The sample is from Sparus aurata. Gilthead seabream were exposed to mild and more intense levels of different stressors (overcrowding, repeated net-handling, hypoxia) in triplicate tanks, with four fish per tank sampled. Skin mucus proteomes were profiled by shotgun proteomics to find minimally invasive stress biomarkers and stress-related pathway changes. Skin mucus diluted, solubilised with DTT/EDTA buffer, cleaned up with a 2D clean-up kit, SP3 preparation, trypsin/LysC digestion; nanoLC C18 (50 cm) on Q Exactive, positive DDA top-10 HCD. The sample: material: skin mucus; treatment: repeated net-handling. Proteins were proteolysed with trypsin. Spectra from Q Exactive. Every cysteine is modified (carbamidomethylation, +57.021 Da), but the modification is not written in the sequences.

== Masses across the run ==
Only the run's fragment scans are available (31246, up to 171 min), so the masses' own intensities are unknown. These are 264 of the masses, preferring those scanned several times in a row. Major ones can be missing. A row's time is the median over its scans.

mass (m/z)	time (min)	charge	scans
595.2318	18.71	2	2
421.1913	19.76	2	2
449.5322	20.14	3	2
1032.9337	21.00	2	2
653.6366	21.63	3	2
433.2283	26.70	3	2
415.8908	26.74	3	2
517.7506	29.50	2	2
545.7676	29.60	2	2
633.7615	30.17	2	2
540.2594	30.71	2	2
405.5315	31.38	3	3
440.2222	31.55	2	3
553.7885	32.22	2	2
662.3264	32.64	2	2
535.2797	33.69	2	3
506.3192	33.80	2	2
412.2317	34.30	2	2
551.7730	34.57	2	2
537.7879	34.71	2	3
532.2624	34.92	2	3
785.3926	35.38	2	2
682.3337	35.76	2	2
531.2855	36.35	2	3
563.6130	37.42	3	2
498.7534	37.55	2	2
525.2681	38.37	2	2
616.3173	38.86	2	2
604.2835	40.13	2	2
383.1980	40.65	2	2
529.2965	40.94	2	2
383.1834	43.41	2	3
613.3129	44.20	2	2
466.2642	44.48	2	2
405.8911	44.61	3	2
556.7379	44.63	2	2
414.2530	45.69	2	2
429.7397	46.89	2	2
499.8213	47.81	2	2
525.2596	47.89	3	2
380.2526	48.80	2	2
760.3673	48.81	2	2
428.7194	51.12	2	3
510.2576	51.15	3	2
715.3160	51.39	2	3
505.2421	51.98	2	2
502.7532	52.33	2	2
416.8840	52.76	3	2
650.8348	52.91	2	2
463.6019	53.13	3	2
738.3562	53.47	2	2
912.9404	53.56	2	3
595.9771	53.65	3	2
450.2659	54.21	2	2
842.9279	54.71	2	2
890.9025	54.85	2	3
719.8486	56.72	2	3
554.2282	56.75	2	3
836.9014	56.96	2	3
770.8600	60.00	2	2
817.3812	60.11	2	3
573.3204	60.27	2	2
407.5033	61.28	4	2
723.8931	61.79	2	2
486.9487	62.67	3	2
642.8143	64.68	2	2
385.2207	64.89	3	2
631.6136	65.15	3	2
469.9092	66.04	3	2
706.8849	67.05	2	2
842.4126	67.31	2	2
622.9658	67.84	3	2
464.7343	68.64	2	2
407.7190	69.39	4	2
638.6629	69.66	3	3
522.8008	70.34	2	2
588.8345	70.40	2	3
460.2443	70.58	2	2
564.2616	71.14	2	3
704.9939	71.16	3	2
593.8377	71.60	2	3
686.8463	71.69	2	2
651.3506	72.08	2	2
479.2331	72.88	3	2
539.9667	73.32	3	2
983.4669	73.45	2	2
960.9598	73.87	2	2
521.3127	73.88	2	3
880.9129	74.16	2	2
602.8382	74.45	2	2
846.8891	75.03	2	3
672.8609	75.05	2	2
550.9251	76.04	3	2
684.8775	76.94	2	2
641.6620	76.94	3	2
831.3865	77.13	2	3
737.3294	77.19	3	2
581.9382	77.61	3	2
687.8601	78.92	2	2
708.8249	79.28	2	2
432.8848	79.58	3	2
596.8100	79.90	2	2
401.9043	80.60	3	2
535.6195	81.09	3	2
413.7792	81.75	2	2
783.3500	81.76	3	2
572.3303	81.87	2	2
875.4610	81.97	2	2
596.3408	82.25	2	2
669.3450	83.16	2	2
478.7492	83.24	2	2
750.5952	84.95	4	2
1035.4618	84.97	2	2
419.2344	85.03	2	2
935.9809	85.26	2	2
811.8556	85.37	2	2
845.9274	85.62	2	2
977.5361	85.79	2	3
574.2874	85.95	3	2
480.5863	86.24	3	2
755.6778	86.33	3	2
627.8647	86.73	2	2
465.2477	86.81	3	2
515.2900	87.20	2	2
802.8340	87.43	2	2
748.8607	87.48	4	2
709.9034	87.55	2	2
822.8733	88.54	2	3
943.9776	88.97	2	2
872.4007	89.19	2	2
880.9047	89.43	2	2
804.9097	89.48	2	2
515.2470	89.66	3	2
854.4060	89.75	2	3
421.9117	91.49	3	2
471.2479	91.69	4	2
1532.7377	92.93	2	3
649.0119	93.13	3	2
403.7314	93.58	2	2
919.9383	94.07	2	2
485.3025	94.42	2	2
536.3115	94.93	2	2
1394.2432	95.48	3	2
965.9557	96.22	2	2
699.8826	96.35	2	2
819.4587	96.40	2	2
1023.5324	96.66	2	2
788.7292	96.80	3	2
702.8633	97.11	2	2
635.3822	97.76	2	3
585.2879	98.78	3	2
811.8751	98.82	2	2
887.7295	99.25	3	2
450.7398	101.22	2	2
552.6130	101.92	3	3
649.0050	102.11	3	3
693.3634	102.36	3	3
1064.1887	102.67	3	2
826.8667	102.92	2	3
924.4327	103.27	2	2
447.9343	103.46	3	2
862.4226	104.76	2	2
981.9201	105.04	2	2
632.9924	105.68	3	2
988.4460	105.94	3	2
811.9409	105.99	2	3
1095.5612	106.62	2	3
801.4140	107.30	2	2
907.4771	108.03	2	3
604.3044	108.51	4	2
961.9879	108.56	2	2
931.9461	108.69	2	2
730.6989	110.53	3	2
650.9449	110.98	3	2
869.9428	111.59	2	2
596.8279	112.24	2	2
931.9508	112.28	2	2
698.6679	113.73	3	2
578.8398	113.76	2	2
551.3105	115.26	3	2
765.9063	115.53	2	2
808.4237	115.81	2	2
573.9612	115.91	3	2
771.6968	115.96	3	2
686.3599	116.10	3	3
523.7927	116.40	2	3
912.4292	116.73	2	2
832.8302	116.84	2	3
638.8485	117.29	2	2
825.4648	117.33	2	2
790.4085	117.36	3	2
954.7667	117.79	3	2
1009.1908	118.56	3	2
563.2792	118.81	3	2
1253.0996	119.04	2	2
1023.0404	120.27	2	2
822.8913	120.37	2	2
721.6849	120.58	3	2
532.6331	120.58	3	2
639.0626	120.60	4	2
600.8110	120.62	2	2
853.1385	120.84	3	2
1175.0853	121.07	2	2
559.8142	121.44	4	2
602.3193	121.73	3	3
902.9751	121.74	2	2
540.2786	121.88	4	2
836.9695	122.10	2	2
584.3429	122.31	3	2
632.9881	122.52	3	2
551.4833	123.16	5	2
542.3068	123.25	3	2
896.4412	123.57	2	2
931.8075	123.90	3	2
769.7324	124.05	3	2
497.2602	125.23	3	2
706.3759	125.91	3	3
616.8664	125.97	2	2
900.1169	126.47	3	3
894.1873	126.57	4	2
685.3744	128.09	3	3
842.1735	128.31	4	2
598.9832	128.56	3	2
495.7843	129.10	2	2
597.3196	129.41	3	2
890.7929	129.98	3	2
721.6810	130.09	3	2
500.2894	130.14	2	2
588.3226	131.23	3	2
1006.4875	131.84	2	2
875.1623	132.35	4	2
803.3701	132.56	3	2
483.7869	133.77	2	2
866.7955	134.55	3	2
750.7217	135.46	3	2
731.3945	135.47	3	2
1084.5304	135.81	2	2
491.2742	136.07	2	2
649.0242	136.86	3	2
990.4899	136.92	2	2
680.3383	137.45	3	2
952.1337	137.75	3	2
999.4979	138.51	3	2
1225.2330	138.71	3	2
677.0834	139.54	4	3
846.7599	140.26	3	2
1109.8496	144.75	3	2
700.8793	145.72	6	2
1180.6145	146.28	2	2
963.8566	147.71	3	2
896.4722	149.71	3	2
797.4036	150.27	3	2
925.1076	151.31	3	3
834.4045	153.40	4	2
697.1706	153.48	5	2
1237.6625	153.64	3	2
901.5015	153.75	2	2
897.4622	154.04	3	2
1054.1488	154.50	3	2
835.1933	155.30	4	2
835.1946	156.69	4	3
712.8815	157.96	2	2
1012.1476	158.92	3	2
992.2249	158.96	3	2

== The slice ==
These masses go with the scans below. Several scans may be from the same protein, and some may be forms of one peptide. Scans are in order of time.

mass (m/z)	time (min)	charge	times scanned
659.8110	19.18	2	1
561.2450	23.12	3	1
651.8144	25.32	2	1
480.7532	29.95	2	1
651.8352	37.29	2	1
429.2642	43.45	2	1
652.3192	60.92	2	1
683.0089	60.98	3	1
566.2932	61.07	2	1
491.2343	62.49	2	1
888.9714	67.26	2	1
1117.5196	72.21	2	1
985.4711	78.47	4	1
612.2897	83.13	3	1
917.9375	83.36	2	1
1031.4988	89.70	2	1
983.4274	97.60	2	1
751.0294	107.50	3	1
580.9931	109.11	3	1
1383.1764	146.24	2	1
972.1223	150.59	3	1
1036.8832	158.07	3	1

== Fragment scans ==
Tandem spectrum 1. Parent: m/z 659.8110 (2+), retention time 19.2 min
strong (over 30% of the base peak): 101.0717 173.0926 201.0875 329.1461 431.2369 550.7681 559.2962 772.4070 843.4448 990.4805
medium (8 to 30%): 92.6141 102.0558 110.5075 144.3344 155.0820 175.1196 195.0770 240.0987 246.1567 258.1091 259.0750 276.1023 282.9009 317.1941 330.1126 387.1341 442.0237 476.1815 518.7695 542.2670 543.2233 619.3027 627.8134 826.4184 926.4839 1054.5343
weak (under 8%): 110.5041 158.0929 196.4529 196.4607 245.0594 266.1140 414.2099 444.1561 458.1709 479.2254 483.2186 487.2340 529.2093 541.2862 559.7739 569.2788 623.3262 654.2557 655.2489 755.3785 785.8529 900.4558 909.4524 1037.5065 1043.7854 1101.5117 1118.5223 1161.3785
Peaks accounted for: [(175.1196, "y1 +R"), (246.1567, "y2 +A"), (317.1941, "y3 +A"), (431.2369, "y4 +N"), (559.2962, "y5 +Q"), (772.4070, "y7 +NV"), (843.4448, "y8 +A"), (990.4805, "y9 +M(ox)"), (559.7739, "y10(2+) +Q"), (201.0875, "b2 +AE"), (329.1461, "b3 +Q"), (476.1815, "b4 +M(ox)"), (158.0929, "y1-17"), (414.2099, "y4-17"), (542.2670, "y5-17"), (755.3785, "y7-17"), (826.4184, "y8-17"), (926.4839, "y9-64"), (487.2340, "y9-17(2+)"), (1054.5343, "y10-64"), (1101.5117, "y10-17"), (458.1709, "b4-18"), (483.2186, "b5-64"), (529.2093, "b5-18"), (173.0926, "a2"), (627.8134, "p-64(2+)"), (240.0987, "int(EQ-18)"), (258.1091, "int(EQ)"), (276.1023, "int(QM(ox))"), (101.0717, "Imm-Q"), (102.0558, "Imm-E")]
Best match: AEQM(ox)ANVQNAAR
P(correct): 99%
Competing matches: none found
Protein: Tight junction protein 2a (zona occludens 2) (TJP2, A0A671XIC6)

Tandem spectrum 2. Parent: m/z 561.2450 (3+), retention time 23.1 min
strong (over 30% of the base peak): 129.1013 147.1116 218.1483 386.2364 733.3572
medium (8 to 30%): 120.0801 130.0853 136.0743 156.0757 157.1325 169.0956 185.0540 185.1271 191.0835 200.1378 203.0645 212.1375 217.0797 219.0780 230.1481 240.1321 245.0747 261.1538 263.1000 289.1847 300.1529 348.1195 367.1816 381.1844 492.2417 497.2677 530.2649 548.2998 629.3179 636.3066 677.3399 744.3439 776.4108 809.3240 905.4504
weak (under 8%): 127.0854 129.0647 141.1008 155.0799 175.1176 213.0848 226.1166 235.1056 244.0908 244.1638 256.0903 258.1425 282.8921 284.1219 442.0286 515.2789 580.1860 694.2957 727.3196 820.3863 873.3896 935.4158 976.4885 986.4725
Peaks accounted for: [(147.1116, "y1 +K"), (218.1483, "y2 +A"), (289.1847, "y3 +A"), (386.2364, "y4 +P"), (515.2789, "y5 +E"), (258.1425, "y5(2+)"), (629.3179, "y6 +N"), (744.3439, "y7 +D"), (873.3896, "y8 +E"), (230.1481, "b2 +TK"), (492.2417, "b4 +FD"), (694.2957, "b6 +SD"), (809.3240, "b7 +D"), (129.1013, "y1-18"), (130.0853, "y1-17"), (200.1378, "y2-18"), (497.2677, "y5-18"), (727.3196, "y7-17"), (212.1375, "b2-18"), (240.1321, "int(PAA)"), (120.0801, "Imm-F")]
Best match: TKFDSDDEDNEPAAK
P(correct): 99%
Competing matches: none found
Protein: Small RNA binding exonuclease protection factor La (SSB, A0A671YSQ5)

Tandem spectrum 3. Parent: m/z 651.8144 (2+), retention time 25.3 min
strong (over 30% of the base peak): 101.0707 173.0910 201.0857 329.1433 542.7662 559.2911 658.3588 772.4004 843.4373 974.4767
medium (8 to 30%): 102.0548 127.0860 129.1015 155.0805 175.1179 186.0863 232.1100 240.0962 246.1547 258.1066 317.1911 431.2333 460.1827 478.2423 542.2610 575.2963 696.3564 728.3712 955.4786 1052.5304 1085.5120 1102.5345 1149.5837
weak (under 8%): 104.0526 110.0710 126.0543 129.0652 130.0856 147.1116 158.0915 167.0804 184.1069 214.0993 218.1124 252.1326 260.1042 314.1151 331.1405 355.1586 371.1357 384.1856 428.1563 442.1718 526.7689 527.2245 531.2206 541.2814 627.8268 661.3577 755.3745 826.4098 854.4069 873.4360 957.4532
Relative to scan 1, the neutral mass is about 15.99 Da lighter. Recurring here: that scan's b3, y1, y2, y3, y4, y5, y7 and y8. Moved by the same mass: that scan's b4 to 460.1827, y9 to 974.4767.
Peaks accounted for: [(175.1179, "y1 +R"), (246.1547, "y2 +A"), (317.1911, "y3 +A"), (431.2333, "y4 +N"), (559.2911, "y5 +Q"), (658.3588, "y6 +V"), (772.4004, "y7 +N"), (843.4373, "y8 +A"), (974.4767, "y9 +M"), (1102.5345, "y10 +Q"), (201.0857, "b2 +AE"), (329.1433, "b3 +Q"), (460.1827, "b4 +M"), (531.2206, "b5 +A"), (158.0915, "y1-17"), (542.2610, "y5-17"), (755.3745, "y7-17"), (826.4098, "y8-17"), (957.4532, "y9-17"), (1085.5120, "y10-17"), (442.1718, "b4-18"), (173.0910, "a2"), (186.0863, "int(AN)"), (232.1100, "int(QM-28)"), (240.0962, "int(EQ-18)"), (258.1066, "int(EQ)"), (260.1042, "int(QM)"), (331.1405, "int(QMA)"), (101.0707, "Imm-Q"), (102.0548, "Imm-E"), (104.0526, "Imm-M")]
Best match: AEQMANVQNAAR
P(correct): 99%
Competing matches: none found
Protein: Tight junction protein 2a (zona occludens 2) (TJP2, A0A671XIC6)
Further peaks fit a co-eluting peptide: GPPPPPTASEPTR, charge 2, m/z 652.34; its peaks: b2 155.0805, b3 252.1326, y9 955.4786, y10 1052.5304, y11 1149.5837

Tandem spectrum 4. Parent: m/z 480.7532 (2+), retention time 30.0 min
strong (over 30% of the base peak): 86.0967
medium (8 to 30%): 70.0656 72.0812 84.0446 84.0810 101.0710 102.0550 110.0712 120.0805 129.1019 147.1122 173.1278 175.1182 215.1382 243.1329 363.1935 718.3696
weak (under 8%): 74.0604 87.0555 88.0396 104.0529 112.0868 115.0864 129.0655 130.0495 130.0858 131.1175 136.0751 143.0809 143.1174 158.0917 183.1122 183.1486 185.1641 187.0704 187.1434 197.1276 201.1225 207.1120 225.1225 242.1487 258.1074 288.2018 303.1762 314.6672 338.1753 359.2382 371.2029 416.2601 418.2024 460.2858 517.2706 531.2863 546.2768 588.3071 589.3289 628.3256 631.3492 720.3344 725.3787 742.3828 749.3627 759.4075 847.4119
Peaks accounted for: [(175.1182, "y1 +R"), (288.2018, "y2 +L"), (359.2382, "y3 +A"), (460.2858, "y4 +T"), (589.3289, "y5 +E"), (718.3696, "y6 +E"), (847.4119, "y7 +E"), (243.1329, "b2 +LE"), (158.0917, "y1-17"), (225.1225, "b2-18"), (215.1382, "a2"), (74.0604, "Imm-T"), (84.0446, "Imm-E-18"), (86.0967, "Imm-L/I"), (102.0550, "Imm-E"), (112.0868, "Imm-R-17")]
Best match: LEEETALR
P(correct): 99%
Competing matches: none found
Protein: Serine/threonine-protein phosphatase (LOC115592682, A0A671XG56)

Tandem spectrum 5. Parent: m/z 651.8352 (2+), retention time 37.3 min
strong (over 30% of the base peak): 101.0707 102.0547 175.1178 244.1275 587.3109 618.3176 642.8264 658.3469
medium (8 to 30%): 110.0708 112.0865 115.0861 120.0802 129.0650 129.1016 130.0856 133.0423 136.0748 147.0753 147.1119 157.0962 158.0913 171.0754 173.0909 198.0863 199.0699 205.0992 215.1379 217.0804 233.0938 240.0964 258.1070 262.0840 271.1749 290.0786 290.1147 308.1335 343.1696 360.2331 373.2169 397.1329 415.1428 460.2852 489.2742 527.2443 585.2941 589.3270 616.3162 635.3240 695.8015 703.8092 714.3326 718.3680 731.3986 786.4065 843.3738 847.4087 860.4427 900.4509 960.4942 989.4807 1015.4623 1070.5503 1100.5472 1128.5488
Against scan 4, the neutral mass is about 342.16 Da heavier. The peaks in common include that scan's y1, y4, y5, y6 and y7. Shifted by that mass: scan 4's b2 to 585.2941 (b5 here).
Peaks accounted for: [(175.1178, "y1 +R"), (460.2852, "y4 +TAL"), (589.3270, "y5 +E"), (718.3680, "y6 +E"), (847.4087, "y7 +E"), (960.4942, "y8 +L"), (587.3109, "y10(2+) +GR"), (343.1696, "b3 +EGR"), (585.2941, "b5 +LE"), (714.3326, "b6 +E"), (843.3738, "b7 +E"), (1015.4623, "b9 +TA"), (1128.5488, "b10 +L"), (158.0913, "y1-17"), (271.1749, "y2-17"), (102.0547, "a1"), (1100.5472, "a10"), (642.8264, "p-18(2+)"), (112.0865, "Imm-R-17")]
Best match: EGRLEEETALR
P(correct): 99%
Competing matches: none found
Protein: Serine/threonine-protein phosphatase (LOC115592682, A0A671XG56)

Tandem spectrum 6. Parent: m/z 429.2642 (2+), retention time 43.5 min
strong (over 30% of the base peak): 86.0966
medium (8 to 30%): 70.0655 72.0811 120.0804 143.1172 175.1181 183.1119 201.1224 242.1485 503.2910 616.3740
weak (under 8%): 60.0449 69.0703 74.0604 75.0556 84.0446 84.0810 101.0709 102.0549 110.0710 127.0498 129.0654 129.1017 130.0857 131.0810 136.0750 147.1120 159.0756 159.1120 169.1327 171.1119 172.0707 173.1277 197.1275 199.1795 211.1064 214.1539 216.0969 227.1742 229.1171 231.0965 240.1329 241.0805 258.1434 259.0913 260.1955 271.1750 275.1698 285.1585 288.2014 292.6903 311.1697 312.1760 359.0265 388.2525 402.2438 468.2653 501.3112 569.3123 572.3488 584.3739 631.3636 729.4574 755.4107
Peaks accounted for: [(175.1181, "y1 +R"), (288.2014, "y2 +I"), (402.2438, "y3 +N"), (503.2910, "y4 +T"), (616.3740, "y5 +I"), (729.4574, "y6 +I"), (129.0654, "b2 +GA"), (242.1485, "b3 +I"), (271.1750, "y2-17"), (101.0709, "a2"), (214.1539, "a3"), (199.1795, "int(II-28)"), (216.0969, "int(TN)"), (227.1742, "int(II)"), (74.0604, "Imm-T"), (86.0966, "Imm-L/I")]
Best match: GAIITNIR
P(correct): 99%
Competing matches: none found
Protein: Vigilin (HDLBP, A0A671VJ82)

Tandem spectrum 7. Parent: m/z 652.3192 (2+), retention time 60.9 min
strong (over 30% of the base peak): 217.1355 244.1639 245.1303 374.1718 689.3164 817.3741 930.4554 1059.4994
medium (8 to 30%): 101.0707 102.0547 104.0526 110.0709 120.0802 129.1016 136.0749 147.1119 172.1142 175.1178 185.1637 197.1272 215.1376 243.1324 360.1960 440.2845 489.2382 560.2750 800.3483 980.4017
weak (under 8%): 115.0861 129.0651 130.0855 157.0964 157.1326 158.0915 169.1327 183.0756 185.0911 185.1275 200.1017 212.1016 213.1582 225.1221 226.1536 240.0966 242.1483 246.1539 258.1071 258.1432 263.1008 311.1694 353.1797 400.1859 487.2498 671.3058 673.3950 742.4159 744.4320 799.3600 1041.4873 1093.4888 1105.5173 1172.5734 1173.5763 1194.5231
Peaks accounted for: [(175.1178, "y1 +R"), (246.1539, "y2 +A"), (360.1960, "y3 +N"), (489.2382, "y4 +E"), (560.2750, "y5 +A"), (689.3164, "y6 +E"), (817.3741, "y7 +Q"), (930.4554, "y8 +L"), (1059.4994, "y9 +E"), (1172.5734, "y10 +L"), (245.1303, "b2 +ML"), (374.1718, "b3 +E"), (487.2498, "b4 +L"), (158.0915, "y1-17"), (671.3058, "y6-18"), (799.3600, "y7-18"), (800.3483, "y7-17"), (400.1859, "y7-18(2+)"), (1041.4873, "y9-18"), (217.1355, "a2"), (215.1376, "int(LE-28)"), (225.1221, "int(LE-18)"), (240.0966, "int(QE-18)"), (242.1483, "int(LQ)"), (243.1324, "int(LE)"), (258.1071, "int(QE)"), (101.0707, "Imm-Q"), (102.0547, "Imm-E"), (104.0526, "Imm-M"), (1173.5763, "y10 13C")]
Best match: MLELQEAENAR
P(correct): 99%
Competing matches: none found
Protein: Tight junction protein 2a (zona occludens 2) (TJP2, A0A671XIC6)

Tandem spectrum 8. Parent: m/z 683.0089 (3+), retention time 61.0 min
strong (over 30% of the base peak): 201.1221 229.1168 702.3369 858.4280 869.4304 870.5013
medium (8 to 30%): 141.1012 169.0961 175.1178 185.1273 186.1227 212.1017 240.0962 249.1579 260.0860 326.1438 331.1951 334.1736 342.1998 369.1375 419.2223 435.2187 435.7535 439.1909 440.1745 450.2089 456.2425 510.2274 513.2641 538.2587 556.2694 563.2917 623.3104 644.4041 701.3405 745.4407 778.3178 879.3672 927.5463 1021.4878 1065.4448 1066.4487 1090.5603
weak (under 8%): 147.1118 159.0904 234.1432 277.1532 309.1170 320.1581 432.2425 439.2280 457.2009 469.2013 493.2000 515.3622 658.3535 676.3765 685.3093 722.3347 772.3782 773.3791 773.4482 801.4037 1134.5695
Peaks accounted for: [(147.1118, "y1 +K"), (456.2425, "y4 +PPD"), (513.2641, "y5 +G"), (701.3405, "y7 +ST"), (772.3782, "y8 +A"), (869.4304, "y9 +P"), (435.2187, "y9(2+)"), (457.2009, "b4"), (556.2694, "b5 +V"), (240.0962, "b2-17"), (369.1375, "b3-17"), (439.1909, "b4-18"), (440.1745, "b4-17"), (538.2587, "b5-18"), (722.3347, "b7-18"), (326.1438, "int(PNN)"), (439.2280, "int(PNNL)"), (510.2274, "int(PSPNN)"), (623.3104, "int(PSPNNL)")]
Best match: QQEAVPSPNNLPASTGPPDK
P(correct): 90%
Competing matches: none found
Protein: Serine/threonine-protein phosphatase (LOC115592682, A0A671XG56)

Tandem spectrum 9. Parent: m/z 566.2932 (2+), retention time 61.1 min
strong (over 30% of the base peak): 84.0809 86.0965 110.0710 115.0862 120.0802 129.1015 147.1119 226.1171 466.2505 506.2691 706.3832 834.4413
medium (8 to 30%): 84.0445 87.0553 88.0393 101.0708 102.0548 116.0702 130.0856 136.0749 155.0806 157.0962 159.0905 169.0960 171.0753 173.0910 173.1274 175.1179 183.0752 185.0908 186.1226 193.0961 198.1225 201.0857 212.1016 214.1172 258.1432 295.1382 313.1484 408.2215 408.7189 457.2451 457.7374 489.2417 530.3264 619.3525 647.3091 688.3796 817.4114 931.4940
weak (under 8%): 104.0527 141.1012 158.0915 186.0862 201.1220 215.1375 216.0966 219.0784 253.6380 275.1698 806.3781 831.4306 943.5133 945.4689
Peaks accounted for: [(175.1179, "y1 +R"), (506.2691, "y4 +PFS"), (619.3525, "y5 +L"), (706.3832, "y6 +S"), (834.4413, "y7 +Q"), (931.4940, "y8 +P"), (466.2505, "y8(2+)"), (201.0857, "b2 +EA"), (158.0915, "y1-17"), (489.2417, "y4-17"), (688.3796, "y6-18"), (817.4114, "y7-17"), (408.7189, "y7-18(2+)"), (457.2451, "y8-18(2+)"), (457.7374, "y8-17(2+)"), (183.0752, "b2-18"), (102.0548, "a1"), (173.0910, "a2"), (141.1012, "int(AP-28)"), (169.0960, "int(AP)"), (173.1274, "int(SL-28)"), (198.1225, "int(PQ-28)"), (201.1220, "int(SL)"), (216.0966, "int(QS)"), (226.1171, "int(PQ)"), (295.1382, "int(PQS-18)"), (313.1484, "int(PQS)"), (84.0445, "Imm-E-18"), (86.0965, "Imm-L/I"), (101.0708, "Imm-Q"), (120.0802, "Imm-F")]
Best match: EAPQSLPFSR
P(correct): 99%
Competing matches: none found
Protein: Tight junction protein 2a (zona occludens 2) (TJP2, A0A671XIC6)

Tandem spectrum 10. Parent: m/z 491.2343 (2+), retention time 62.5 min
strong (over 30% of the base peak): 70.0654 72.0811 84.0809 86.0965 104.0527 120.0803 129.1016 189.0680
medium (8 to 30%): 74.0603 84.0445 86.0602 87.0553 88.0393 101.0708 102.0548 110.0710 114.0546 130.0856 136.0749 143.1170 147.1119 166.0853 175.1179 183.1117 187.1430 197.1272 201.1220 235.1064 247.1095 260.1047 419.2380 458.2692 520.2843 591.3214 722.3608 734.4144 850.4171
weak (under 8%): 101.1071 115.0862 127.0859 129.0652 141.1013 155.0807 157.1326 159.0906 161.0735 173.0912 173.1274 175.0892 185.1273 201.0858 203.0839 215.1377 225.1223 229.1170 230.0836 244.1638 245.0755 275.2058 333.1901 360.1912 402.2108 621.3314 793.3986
Peaks accounted for: [(175.1179, "y1 +R"), (419.2380, "y3 +PF"), (520.2843, "y4 +T"), (591.3214, "y5 +A"), (722.3608, "y6 +M"), (793.3986, "y7 +A"), (850.4171, "y8 +G"), (189.0680, "b2 +MG"), (260.1047, "b3 +A"), (402.2108, "y3-17"), (161.0735, "a2"), (70.0654, "Imm-P"), (74.0603, "Imm-T"), (104.0527, "Imm-M"), (120.0803, "Imm-F")]
Best match: MGAMATPFR
P(correct): 99%
Competing matches: none found
Protein: Tight junction protein 2a (zona occludens 2) (TJP2, A0A671XIC6)

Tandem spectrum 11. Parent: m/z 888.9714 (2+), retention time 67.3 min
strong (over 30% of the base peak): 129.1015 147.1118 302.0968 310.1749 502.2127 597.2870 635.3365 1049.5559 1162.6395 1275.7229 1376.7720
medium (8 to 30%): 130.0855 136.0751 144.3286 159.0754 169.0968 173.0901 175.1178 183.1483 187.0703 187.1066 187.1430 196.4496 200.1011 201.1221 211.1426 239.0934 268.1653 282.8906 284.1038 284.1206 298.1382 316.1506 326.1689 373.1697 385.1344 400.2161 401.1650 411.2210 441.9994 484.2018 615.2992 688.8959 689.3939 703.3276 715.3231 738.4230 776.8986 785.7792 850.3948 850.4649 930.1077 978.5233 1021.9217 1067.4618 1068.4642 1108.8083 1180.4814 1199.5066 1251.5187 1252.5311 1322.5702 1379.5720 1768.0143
Peaks accounted for: [(147.1118, "y1 +K"), (310.1749, "y2 +Y"), (635.3365, "y5 +PEV"), (850.4649, "y7 +SK"), (978.5233, "y8 +Q"), (1049.5559, "y9 +A"), (1162.6395, "y10 +L"), (1275.7229, "y11 +I"), (1376.7720, "y12 +T"), (688.8959, "y12(2+)"), (738.4230, "y13(2+) +V"), (187.0703, "b2 +GE"), (302.0968, "b3 +D"), (401.1650, "b4 +V"), (502.2127, "b5 +T"), (615.2992, "b6 +I"), (129.1015, "y1-18"), (130.0855, "y1-17"), (484.2018, "b5-18"), (597.2870, "b6-18"), (159.0754, "a2"), (373.1697, "a4"), (200.1011, "int(AQ)"), (201.1221, "int(VT)"), (298.1382, "int(DVT-18)"), (316.1506, "int(DVT)"), (326.1689, "int(PEV)"), (400.2161, "int(LAQS)"), (136.0751, "Imm-Y"), (689.3939, "y12(2+) 13C")]
Best match: GEDVTILAQSKPEVYK
P(correct): 99%
Competing matches: none found
Protein: Tight junction protein 2a (zona occludens 2) (TJP2, A0A671XIC6)

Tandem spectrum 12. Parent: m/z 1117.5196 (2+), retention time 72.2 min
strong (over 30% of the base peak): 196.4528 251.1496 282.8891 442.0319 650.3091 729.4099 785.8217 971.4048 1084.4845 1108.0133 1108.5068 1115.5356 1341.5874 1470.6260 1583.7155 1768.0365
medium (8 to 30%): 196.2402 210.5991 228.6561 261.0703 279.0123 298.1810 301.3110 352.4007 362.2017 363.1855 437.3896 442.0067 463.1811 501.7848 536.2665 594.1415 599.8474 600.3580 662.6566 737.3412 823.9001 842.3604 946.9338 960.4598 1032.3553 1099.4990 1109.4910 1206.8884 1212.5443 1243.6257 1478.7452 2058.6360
Peaks accounted for: [(1212.5443, "y9"), (1583.7155, "y12 +SFH"), (1109.4910, "b9"), (971.4048, "b15-17(2+)"), (1108.5068, "p-18(2+)")]
Best match: LYLTCSFHSTRECRM(ox)EK
P(correct): 55%
Competing matches: FTSYEQAYKPCEPGLVSEK with an M+1 precursor (prob. 15%); something else (prob. 30%)
Another sequence also explains some of the peaks.
Protein: Folylpolyglutamate synthase (FPGS, A0A671UWW5), if the peptide is right

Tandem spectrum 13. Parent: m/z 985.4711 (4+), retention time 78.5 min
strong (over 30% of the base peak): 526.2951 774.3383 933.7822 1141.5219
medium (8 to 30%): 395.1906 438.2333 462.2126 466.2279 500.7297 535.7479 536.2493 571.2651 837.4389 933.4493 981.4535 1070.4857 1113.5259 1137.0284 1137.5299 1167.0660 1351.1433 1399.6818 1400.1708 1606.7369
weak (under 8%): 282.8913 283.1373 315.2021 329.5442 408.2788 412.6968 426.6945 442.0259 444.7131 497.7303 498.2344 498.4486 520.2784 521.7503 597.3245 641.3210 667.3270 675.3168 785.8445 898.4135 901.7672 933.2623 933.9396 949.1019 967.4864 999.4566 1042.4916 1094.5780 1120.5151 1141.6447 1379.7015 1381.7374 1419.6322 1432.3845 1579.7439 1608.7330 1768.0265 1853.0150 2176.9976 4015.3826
Peaks accounted for: [(315.2021, "y3 +APK"), (526.2951, "y5 +PN"), (641.3210, "y6 +D"), (837.4389, "y8 +PV"), (1094.5780, "y10 +KE"), (597.3245, "y11(2+) +V"), (1379.7015, "y13 +GE"), (933.4493, "y18(2+)"), (1167.0660, "y22(2+)"), (1351.1433, "y26(2+)"), (1399.6818, "y27(2+) +P"), (774.3383, "b6"), (999.4566, "b8 +PQ"), (1070.4857, "b9 +A"), (535.7479, "b9(2+)"), (1141.5219, "b10 +A"), (571.2651, "b10(2+)"), (1606.7369, "b15"), (981.4535, "b8-18"), (1042.4916, "a9"), (1113.5259, "a10"), (283.1373, "int(PNA)"), (395.1906, "int(PPAE)"), (466.2279, "int(PPAEA)"), (536.2493, "b9(2+) 13C")]
Best match: FPEREDPQAAPPAEAPIQENGEAN(deam)GEVKEPVDPNAPK
P(correct): 45%
Competing matches: FPEREDPQAAPPAEAPIQEN(deam)GEANGEVKEPVDPNAPK (prob. 40%); something else (prob. 15%)
Same sequence; the site is what is uncertain.
Protein: Vigilin (HDLBP, A0A671VJ82)

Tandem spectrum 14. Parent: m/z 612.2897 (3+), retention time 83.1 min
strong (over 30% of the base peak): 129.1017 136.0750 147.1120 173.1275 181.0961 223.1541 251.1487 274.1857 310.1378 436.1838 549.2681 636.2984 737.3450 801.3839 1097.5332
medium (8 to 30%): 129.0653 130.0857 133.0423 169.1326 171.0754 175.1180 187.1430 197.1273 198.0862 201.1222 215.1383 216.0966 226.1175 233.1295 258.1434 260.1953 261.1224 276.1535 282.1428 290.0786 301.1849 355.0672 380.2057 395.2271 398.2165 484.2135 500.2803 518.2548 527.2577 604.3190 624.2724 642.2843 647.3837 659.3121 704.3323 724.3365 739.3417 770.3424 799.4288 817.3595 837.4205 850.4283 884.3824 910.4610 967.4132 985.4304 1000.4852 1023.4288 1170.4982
Peaks accounted for: [(147.1120, "y1 +K"), (276.1535, "y2 +E"), (436.1838, "y3 +C"), (549.2681, "y4 +I"), (636.2984, "y5 +S"), (737.3450, "y6 +T"), (850.4283, "y7 +L"), (251.1487, "b2 +HL"), (398.2165, "b3 +F"), (527.2577, "b4 +E"), (642.2843, "b5 +D"), (770.3424, "b6 +Q"), (884.3824, "b7 +N"), (985.4304, "b8 +T"), (129.1017, "y1-18"), (130.0857, "y1-17"), (258.1434, "y2-18"), (310.1378, "y5-17(2+)"), (380.2057, "b3-18"), (624.2724, "b5-18"), (967.4132, "b8-18"), (484.2135, "b8-18(2+)"), (223.1541, "a2"), (173.1275, "int(SI-28)"), (187.1430, "int(TL-28)"), (197.1273, "int(TL-18)"), (198.0862, "int(NT-18)"), (201.1222, "int(SI)"), (215.1383, "int(TL)"), (216.0966, "int(NT)"), (290.0786, "int(CE)"), (133.0423, "Imm-C(cam)")]
Best match: HLFEDQNTLTSICEK
P(correct): 90%
Competing matches: none found
Protein: Exportin-2 (CSE1L, A0A671U0K0)

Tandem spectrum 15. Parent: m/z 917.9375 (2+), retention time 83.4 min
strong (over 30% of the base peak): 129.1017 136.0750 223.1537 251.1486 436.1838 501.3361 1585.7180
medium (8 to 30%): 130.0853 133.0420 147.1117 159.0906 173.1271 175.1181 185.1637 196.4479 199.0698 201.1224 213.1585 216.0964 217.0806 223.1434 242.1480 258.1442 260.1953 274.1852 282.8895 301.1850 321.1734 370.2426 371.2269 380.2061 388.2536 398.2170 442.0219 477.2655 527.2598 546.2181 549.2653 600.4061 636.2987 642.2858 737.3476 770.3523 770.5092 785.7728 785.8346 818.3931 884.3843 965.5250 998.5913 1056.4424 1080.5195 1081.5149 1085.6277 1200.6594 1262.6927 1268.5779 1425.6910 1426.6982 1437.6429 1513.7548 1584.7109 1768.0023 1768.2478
Same neutral mass as scan 14, at another charge and at about the same time. Shared peaks include scan 14's b4, b5, b7, y1, y3, y4, y5 and y6.
Peaks accounted for: [(147.1117, "y1 +K"), (436.1838, "y3 +CE"), (549.2653, "y4 +I"), (636.2987, "y5 +S"), (737.3476, "y6 +T"), (1437.6429, "y12"), (1584.7109, "y13 +F"), (251.1486, "b2 +HL"), (398.2170, "b3 +F"), (527.2598, "b4 +E"), (642.2858, "b5 +D"), (884.3843, "b7 +QN"), (129.1017, "y1-18"), (130.0853, "y1-17"), (258.1442, "y2-18"), (380.2061, "b3-18"), (1268.5779, "b11-18"), (223.1537, "a2"), (133.0420, "Imm-C(cam)"), (1585.7180, "y13 13C")]
Best match: HLFEDQNTLTSICEK
P(correct): 99%
Competing matches: none found
Protein: Exportin-2 (CSE1L, A0A671U0K0)

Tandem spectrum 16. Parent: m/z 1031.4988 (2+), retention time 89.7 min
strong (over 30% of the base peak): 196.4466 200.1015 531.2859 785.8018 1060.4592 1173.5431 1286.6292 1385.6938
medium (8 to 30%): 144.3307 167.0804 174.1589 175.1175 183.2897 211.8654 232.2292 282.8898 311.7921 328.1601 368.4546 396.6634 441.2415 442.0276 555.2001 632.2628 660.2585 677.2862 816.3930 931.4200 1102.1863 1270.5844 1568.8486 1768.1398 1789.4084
Peaks accounted for: [(175.1175, "y1 +R"), (531.2859, "y5"), (816.3930, "y8 +NGN"), (931.4200, "y9 +D"), (1060.4592, "y10 +E"), (1173.5431, "y11 +I"), (1286.6292, "y12 +L"), (1385.6938, "y13 +V"), (677.2862, "b6"), (660.2585, "b6-17"), (328.1601, "int(NNV)")]
Best match: FDSNNVVLIEDNGNPTGTR
P(correct): 90%
Competing matches: none found
Protein: Large ribosomal subunit protein uL14m (MRPL14, A0A671YPU1)

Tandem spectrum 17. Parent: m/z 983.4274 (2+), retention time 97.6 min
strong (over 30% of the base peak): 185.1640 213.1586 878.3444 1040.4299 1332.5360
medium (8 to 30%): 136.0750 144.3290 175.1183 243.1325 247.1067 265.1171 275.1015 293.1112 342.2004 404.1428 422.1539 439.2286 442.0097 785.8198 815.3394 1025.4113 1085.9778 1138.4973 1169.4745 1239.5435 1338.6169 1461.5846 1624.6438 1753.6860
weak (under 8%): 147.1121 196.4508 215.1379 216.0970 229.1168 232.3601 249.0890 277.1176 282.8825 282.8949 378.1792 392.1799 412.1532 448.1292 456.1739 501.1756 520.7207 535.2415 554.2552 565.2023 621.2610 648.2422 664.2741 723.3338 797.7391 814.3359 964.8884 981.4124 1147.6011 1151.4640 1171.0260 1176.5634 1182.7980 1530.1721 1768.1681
Peaks accounted for: [(175.1183, "y1 +R"), (439.2286, "y3 +TY"), (554.2552, "y4 +D"), (814.3359, "y6 +ME"), (1040.4299, "y8 +PE"), (520.7207, "y8(2+)"), (1169.4745, "y9 +E"), (1332.5360, "y10 +Y"), (1461.5846, "y11 +E"), (1624.6438, "y12 +Y"), (1753.6860, "y13 +E"), (213.1586, "b2 +VL"), (342.2004, "b3 +E"), (1151.4640, "y9-18"), (185.1640, "a2"), (215.1379, "int(LE-28)"), (243.1325, "int(LE)"), (247.1067, "int(TY-18)"), (265.1171, "int(TY)"), (275.1015, "int(EY-18)"), (293.1112, "int(EY)"), (404.1428, "int(EYE-18)"), (422.1539, "int(EYE)"), (456.1739, "int(YEY)"), (535.2415, "int(LEYE)"), (136.0750, "Imm-Y")]
Best match: VLEYEYEPEMEDTYR
P(correct): 99%
Competing matches: none found
Protein: YLP motif-containing protein 1 (YLPM1, A0A671V5C9)

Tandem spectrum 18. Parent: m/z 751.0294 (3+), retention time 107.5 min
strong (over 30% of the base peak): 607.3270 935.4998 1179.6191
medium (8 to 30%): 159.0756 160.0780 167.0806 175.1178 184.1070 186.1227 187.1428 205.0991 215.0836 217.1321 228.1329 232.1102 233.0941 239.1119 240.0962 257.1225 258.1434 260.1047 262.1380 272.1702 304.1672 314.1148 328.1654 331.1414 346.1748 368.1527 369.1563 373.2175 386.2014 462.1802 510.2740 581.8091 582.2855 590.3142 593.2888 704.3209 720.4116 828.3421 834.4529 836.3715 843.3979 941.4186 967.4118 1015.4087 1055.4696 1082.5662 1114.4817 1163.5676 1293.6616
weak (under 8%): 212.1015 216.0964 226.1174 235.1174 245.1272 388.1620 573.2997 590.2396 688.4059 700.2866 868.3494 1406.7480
Peaks accounted for: [(175.1178, "y1 +R"), (272.1702, "y2 +P"), (373.2175, "y3 +T"), (510.2740, "y4 +H"), (607.3270, "y5 +P"), (304.1672, "y5(2+)"), (720.4116, "y6 +L"), (834.4529, "y7 +N"), (935.4998, "y8 +T"), (1082.5662, "y9 +F"), (1179.6191, "y10 +P"), (590.3142, "y10(2+)"), (1293.6616, "y11 +N"), (1406.7480, "y12 +I"), (314.1148, "b3 +(pyro)-QMA"), (215.0836, "a2"), (184.1070, "int(NP-28)"), (212.1015, "int(NP)"), (216.0964, "int(TN)"), (217.1321, "int(PF-28)"), (228.1329, "int(IN)"), (235.1174, "int(PH)"), (239.1119, "int(HT)"), (245.1272, "int(PF)"), (257.1225, "int(QQ)"), (328.1654, "int(PFT-18)"), (346.1748, "int(PFT)"), (573.2997, "int(PFTNL)")]
Best match: (pyro)-QMAM(ox)QQQINPFTNLPHTPR
P(correct): 95%
Competing matches: none found
Protein: ATP-dependent RNA helicase DHX15 (DHX15, A0A671WD52)

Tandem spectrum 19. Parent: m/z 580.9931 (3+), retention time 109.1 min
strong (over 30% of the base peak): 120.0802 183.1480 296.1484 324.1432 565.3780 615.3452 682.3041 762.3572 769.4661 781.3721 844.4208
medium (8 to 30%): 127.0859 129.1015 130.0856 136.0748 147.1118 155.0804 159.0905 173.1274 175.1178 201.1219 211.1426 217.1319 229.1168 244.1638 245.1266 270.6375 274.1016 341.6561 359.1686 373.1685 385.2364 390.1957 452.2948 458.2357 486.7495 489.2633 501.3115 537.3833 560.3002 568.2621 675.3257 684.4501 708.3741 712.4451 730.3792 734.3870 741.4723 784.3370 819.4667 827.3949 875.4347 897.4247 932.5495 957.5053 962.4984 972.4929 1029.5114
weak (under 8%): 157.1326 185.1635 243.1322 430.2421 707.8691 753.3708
Peaks accounted for: [(147.1118, "y1 +K"), (390.1957, "y3 +NE"), (489.2633, "y4 +V"), (560.3002, "y5 +A"), (675.3257, "y6 +D"), (762.3572, "y7 +S"), (875.4347, "y8 +I"), (972.4929, "y9 +P"), (486.7495, "y9(2+)"), (1029.5114, "y10 +G"), (452.2948, "b4"), (565.3780, "b5 +I"), (712.4451, "b6 +F"), (769.4661, "b7 +G"), (385.2364, "b7(2+)"), (129.1015, "y1-18"), (130.0856, "y1-17"), (373.1685, "y3-17"), (537.3833, "a5"), (684.4501, "a6"), (741.4723, "a7"), (274.1016, "int(SDA)"), (120.0802, "Imm-F")]
Best match: RPVVIFGPISDAVNEK
P(correct): 99%
Competing matches: none found
Protein: Tight junction protein 2a (zona occludens 2) (TJP2, A0A671XIC6)
Further peaks fit a co-eluting peptide: HWPFNVINDNTRPK, charge 3, m/z 579.97; its peaks: y2 244.1638, b2 324.1432, y4 501.3115, b4 568.2621, b5 682.3041, y6 730.3792, b6 781.3721, y7 844.4208, y8 957.5053

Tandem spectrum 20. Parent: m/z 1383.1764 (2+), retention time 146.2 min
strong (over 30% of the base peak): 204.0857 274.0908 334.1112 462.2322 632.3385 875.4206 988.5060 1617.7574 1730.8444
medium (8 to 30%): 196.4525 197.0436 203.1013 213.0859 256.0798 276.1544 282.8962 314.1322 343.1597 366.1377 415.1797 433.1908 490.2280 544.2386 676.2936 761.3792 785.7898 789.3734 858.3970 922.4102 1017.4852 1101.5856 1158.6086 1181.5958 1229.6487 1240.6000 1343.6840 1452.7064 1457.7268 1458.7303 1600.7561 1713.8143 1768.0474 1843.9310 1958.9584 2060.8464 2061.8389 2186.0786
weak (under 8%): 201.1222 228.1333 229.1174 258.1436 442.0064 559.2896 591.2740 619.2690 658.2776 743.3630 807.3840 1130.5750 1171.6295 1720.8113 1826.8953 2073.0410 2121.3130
Peaks accounted for: [(276.1544, "y2 +EK"), (462.2322, "y3 +W"), (632.3385, "y5 +GL"), (761.3792, "y6 +E"), (875.4206, "y7 +N"), (988.5060, "y8 +L"), (1101.5856, "y9 +I"), (1158.6086, "y10 +G"), (1229.6487, "y11 +A"), (1343.6840, "y12 +N"), (1457.7268, "y13 +N"), (1617.7574, "y14 +C"), (1730.8444, "y15 +L"), (1843.9310, "y16 +I"), (1958.9584, "y17 +D"), (2186.0786, "y20 +GGI"), (203.1013, "b2 +TT"), (433.1908, "b4 +ET"), (807.3840, "b8"), (922.4102, "b9 +D"), (258.1436, "y2-18"), (743.3630, "y6-18"), (858.3970, "y7-17"), (1713.8143, "y15-17"), (1826.8953, "y16-17"), (314.1322, "b3-18"), (415.1797, "b4-18"), (619.2690, "b6-18"), (676.2936, "b7-18"), (789.3734, "b8-18"), (1017.4852, "b10-18"), (1130.5750, "b11-18"), (201.1222, "int(ID-28)"), (228.1333, "int(LN)"), (229.1174, "int(ID)"), (343.1597, "int(GGID)"), (1458.7303, "y13 13C")]
Best match: TTETFGGIDILCNNAGILNEGLWEK
P(correct): 99%
Competing matches: none found
Protein: 15-hydroxyprostaglandin dehydrogenase [NAD(+)] (zgc:56585, A0A671YDM0)

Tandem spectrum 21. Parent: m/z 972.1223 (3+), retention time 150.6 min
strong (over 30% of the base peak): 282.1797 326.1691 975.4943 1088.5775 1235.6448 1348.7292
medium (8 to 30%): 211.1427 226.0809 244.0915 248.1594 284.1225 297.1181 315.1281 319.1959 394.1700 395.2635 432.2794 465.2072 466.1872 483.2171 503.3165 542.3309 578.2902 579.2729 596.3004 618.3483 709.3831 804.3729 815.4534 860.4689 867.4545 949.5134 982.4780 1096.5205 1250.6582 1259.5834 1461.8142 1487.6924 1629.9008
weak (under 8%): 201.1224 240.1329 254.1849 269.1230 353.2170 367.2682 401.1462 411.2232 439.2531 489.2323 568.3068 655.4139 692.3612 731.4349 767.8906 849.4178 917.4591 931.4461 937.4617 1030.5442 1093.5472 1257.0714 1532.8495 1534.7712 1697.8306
Peaks accounted for: [(248.1594, "y2 +TK"), (432.2794, "y4 +AL"), (709.3831, "y6 +NY"), (867.4545, "y8 +SA"), (982.4780, "y9 +D"), (1096.5205, "y10 +N"), (1259.5834, "y11 +Y"), (1487.6924, "y13 +DL"), (1697.8306, "y15 +PL"), (849.4178, "y15(2+)"), (692.3612, "y6-17"), (401.1462, "b4-18")]
Best match: EASMMEYVLYPLDLYNDSANYALTK
P(correct): 90%
Competing matches: none found
Protein: Cytoplasmic FMR1-interacting protein (CYFIP1, A0A671VVB8)
Further peaks fit a co-eluting peptide: ENAPAIIFIDEIDAIATK, charge 2, m/z 972.52; its peaks: b2 244.0915, b3 315.1281, y3 319.1959, b5 483.2171, y5 503.3165, b6 596.3004, y8 860.4689, y9 975.4943, y10 1088.5775, y11 1235.6448, y12 1348.7292, y13 1461.8142, y14 1532.8495, y15 1629.9008

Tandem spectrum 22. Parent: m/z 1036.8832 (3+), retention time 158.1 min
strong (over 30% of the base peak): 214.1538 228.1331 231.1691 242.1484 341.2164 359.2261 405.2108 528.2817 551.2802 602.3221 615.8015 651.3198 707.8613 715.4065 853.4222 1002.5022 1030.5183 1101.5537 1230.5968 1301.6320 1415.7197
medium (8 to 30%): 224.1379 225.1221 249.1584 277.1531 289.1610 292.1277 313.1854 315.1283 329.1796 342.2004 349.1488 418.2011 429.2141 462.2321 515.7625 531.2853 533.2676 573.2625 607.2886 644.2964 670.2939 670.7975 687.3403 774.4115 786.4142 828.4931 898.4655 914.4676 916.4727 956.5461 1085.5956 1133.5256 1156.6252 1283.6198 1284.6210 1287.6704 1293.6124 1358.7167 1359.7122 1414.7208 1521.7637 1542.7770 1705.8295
Peaks accounted for: [(231.1691, "y2 +LV"), (359.2261, "y3 +Q"), (528.2817, "b5"), (916.4727, "b9"), (1030.5183, "b10 +N"), (1101.5537, "b11 +A"), (1230.5968, "b12 +E"), (1301.6320, "b13 +A"), (1414.7208, "b14 +L"), (1542.7770, "b15 +Q"), (1705.8295, "b16 +Y"), (341.2164, "y3-18"), (342.2004, "y3-17"), (898.4655, "b9-18"), (1283.6198, "b13-18"), (313.1854, "int(ALQ)"), (315.1283, "int(NAE)"), (329.1796, "int(TVQ)"), (349.1488, "int(QGY)"), (405.2108, "int(LQY)"), (429.2141, "int(PSML)"), (462.2321, "int(YLQG)"), (533.2676, "int(QYLQ)"), (1284.6210, "b13-18 13C"), (1415.7197, "b14 13C")]
Best match: VPSMLSTSLNAEALQYLQGYLQAATVQLV
P(correct): 85%
Competing matches: something else (prob. 15%)
Protein: Exportin-2 (CSE1L, A0A671U0K0)

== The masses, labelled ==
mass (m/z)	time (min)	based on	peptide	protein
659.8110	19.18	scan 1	AEQM(ox)ANVQNAAR	TJP2
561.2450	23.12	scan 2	TKFDSDDEDNEPAAK	SSB
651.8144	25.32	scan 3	AEQMANVQNAAR	TJP2
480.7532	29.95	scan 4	LEEETALR	Serine/threonine-protein phosphatase (A0A671XG56)
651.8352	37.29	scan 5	EGRLEEETALR	Serine/threonine-protein phosphatase (A0A671XG56)
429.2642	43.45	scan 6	GAIITNIR	HDLBP
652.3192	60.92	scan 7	MLELQEAENAR	TJP2
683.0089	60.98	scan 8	QQEAVPSPNNLPASTGPPDK	Serine/threonine-protein phosphatase (A0A671XG56)
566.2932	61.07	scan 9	EAPQSLPFSR	TJP2
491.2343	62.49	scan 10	MGAMATPFR	TJP2
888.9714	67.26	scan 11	GEDVTILAQSKPEVYK	TJP2
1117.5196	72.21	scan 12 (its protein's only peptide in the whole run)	LYLTCSFHSTRECRM(ox)EK (uncertain)	FPGS, if the peptide is right (rests on one peptide)
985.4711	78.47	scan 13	FPEREDPQAAPPAEAPIQENGEAN(deam)GEVKEPVDPNAPK (site uncertain)	HDLBP
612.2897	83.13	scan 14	HLFEDQNTLTSICEK	CSE1L
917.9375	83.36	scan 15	HLFEDQNTLTSICEK	CSE1L
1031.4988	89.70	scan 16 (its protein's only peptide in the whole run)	FDSNNVVLIEDNGNPTGTR	MRPL14 (rests on one peptide)
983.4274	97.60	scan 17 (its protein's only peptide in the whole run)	VLEYEYEPEMEDTYR	YLPM1 (rests on one peptide)
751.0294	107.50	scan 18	(pyro)-QMAM(ox)QQQINPFTNLPHTPR	DHX15
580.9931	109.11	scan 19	RPVVIFGPISDAVNEK	TJP2
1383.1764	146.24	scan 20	TTETFGGIDILCNNAGILNEGLWEK	15-hydroxyprostaglandin dehydrogenase [NAD(+)] (A0A671YDM0)
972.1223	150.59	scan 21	EASMMEYVLYPLDLYNDSANYALTK	CYFIP1
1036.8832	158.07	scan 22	VPSMLSTSLNAEALQYLQGYLQAATVQLV	CSE1L

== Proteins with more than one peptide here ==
- Scans 1, 3, 7, 9, 10, 11 and 19: 6 peptides of Tight junction protein 2a (zona occludens 2) (TJP2, A0A671XIC6). These scans cover residues 570-578, 706-721, 743-752, 793-804, 859-874 and 1217-1227 of its 1307 residues.
- Scans 4, 5 and 8: 3 peptides of Serine/threonine-protein phosphatase (LOC115592682, A0A671XG56). These scans cover residues 56-66 and 494-513 of its 520 residues.
- Scans 6 and 13: 2 peptides of Vigilin (HDLBP, A0A671VJ82). These scans cover residues 913-949 and 1075-1082 of its 1274 residues.
- Scans 14, 15 and 22: 2 peptides of Exportin-2 (CSE1L, A0A671U0K0). These scans cover residues 350-364 and 961-989 of its 989 residues.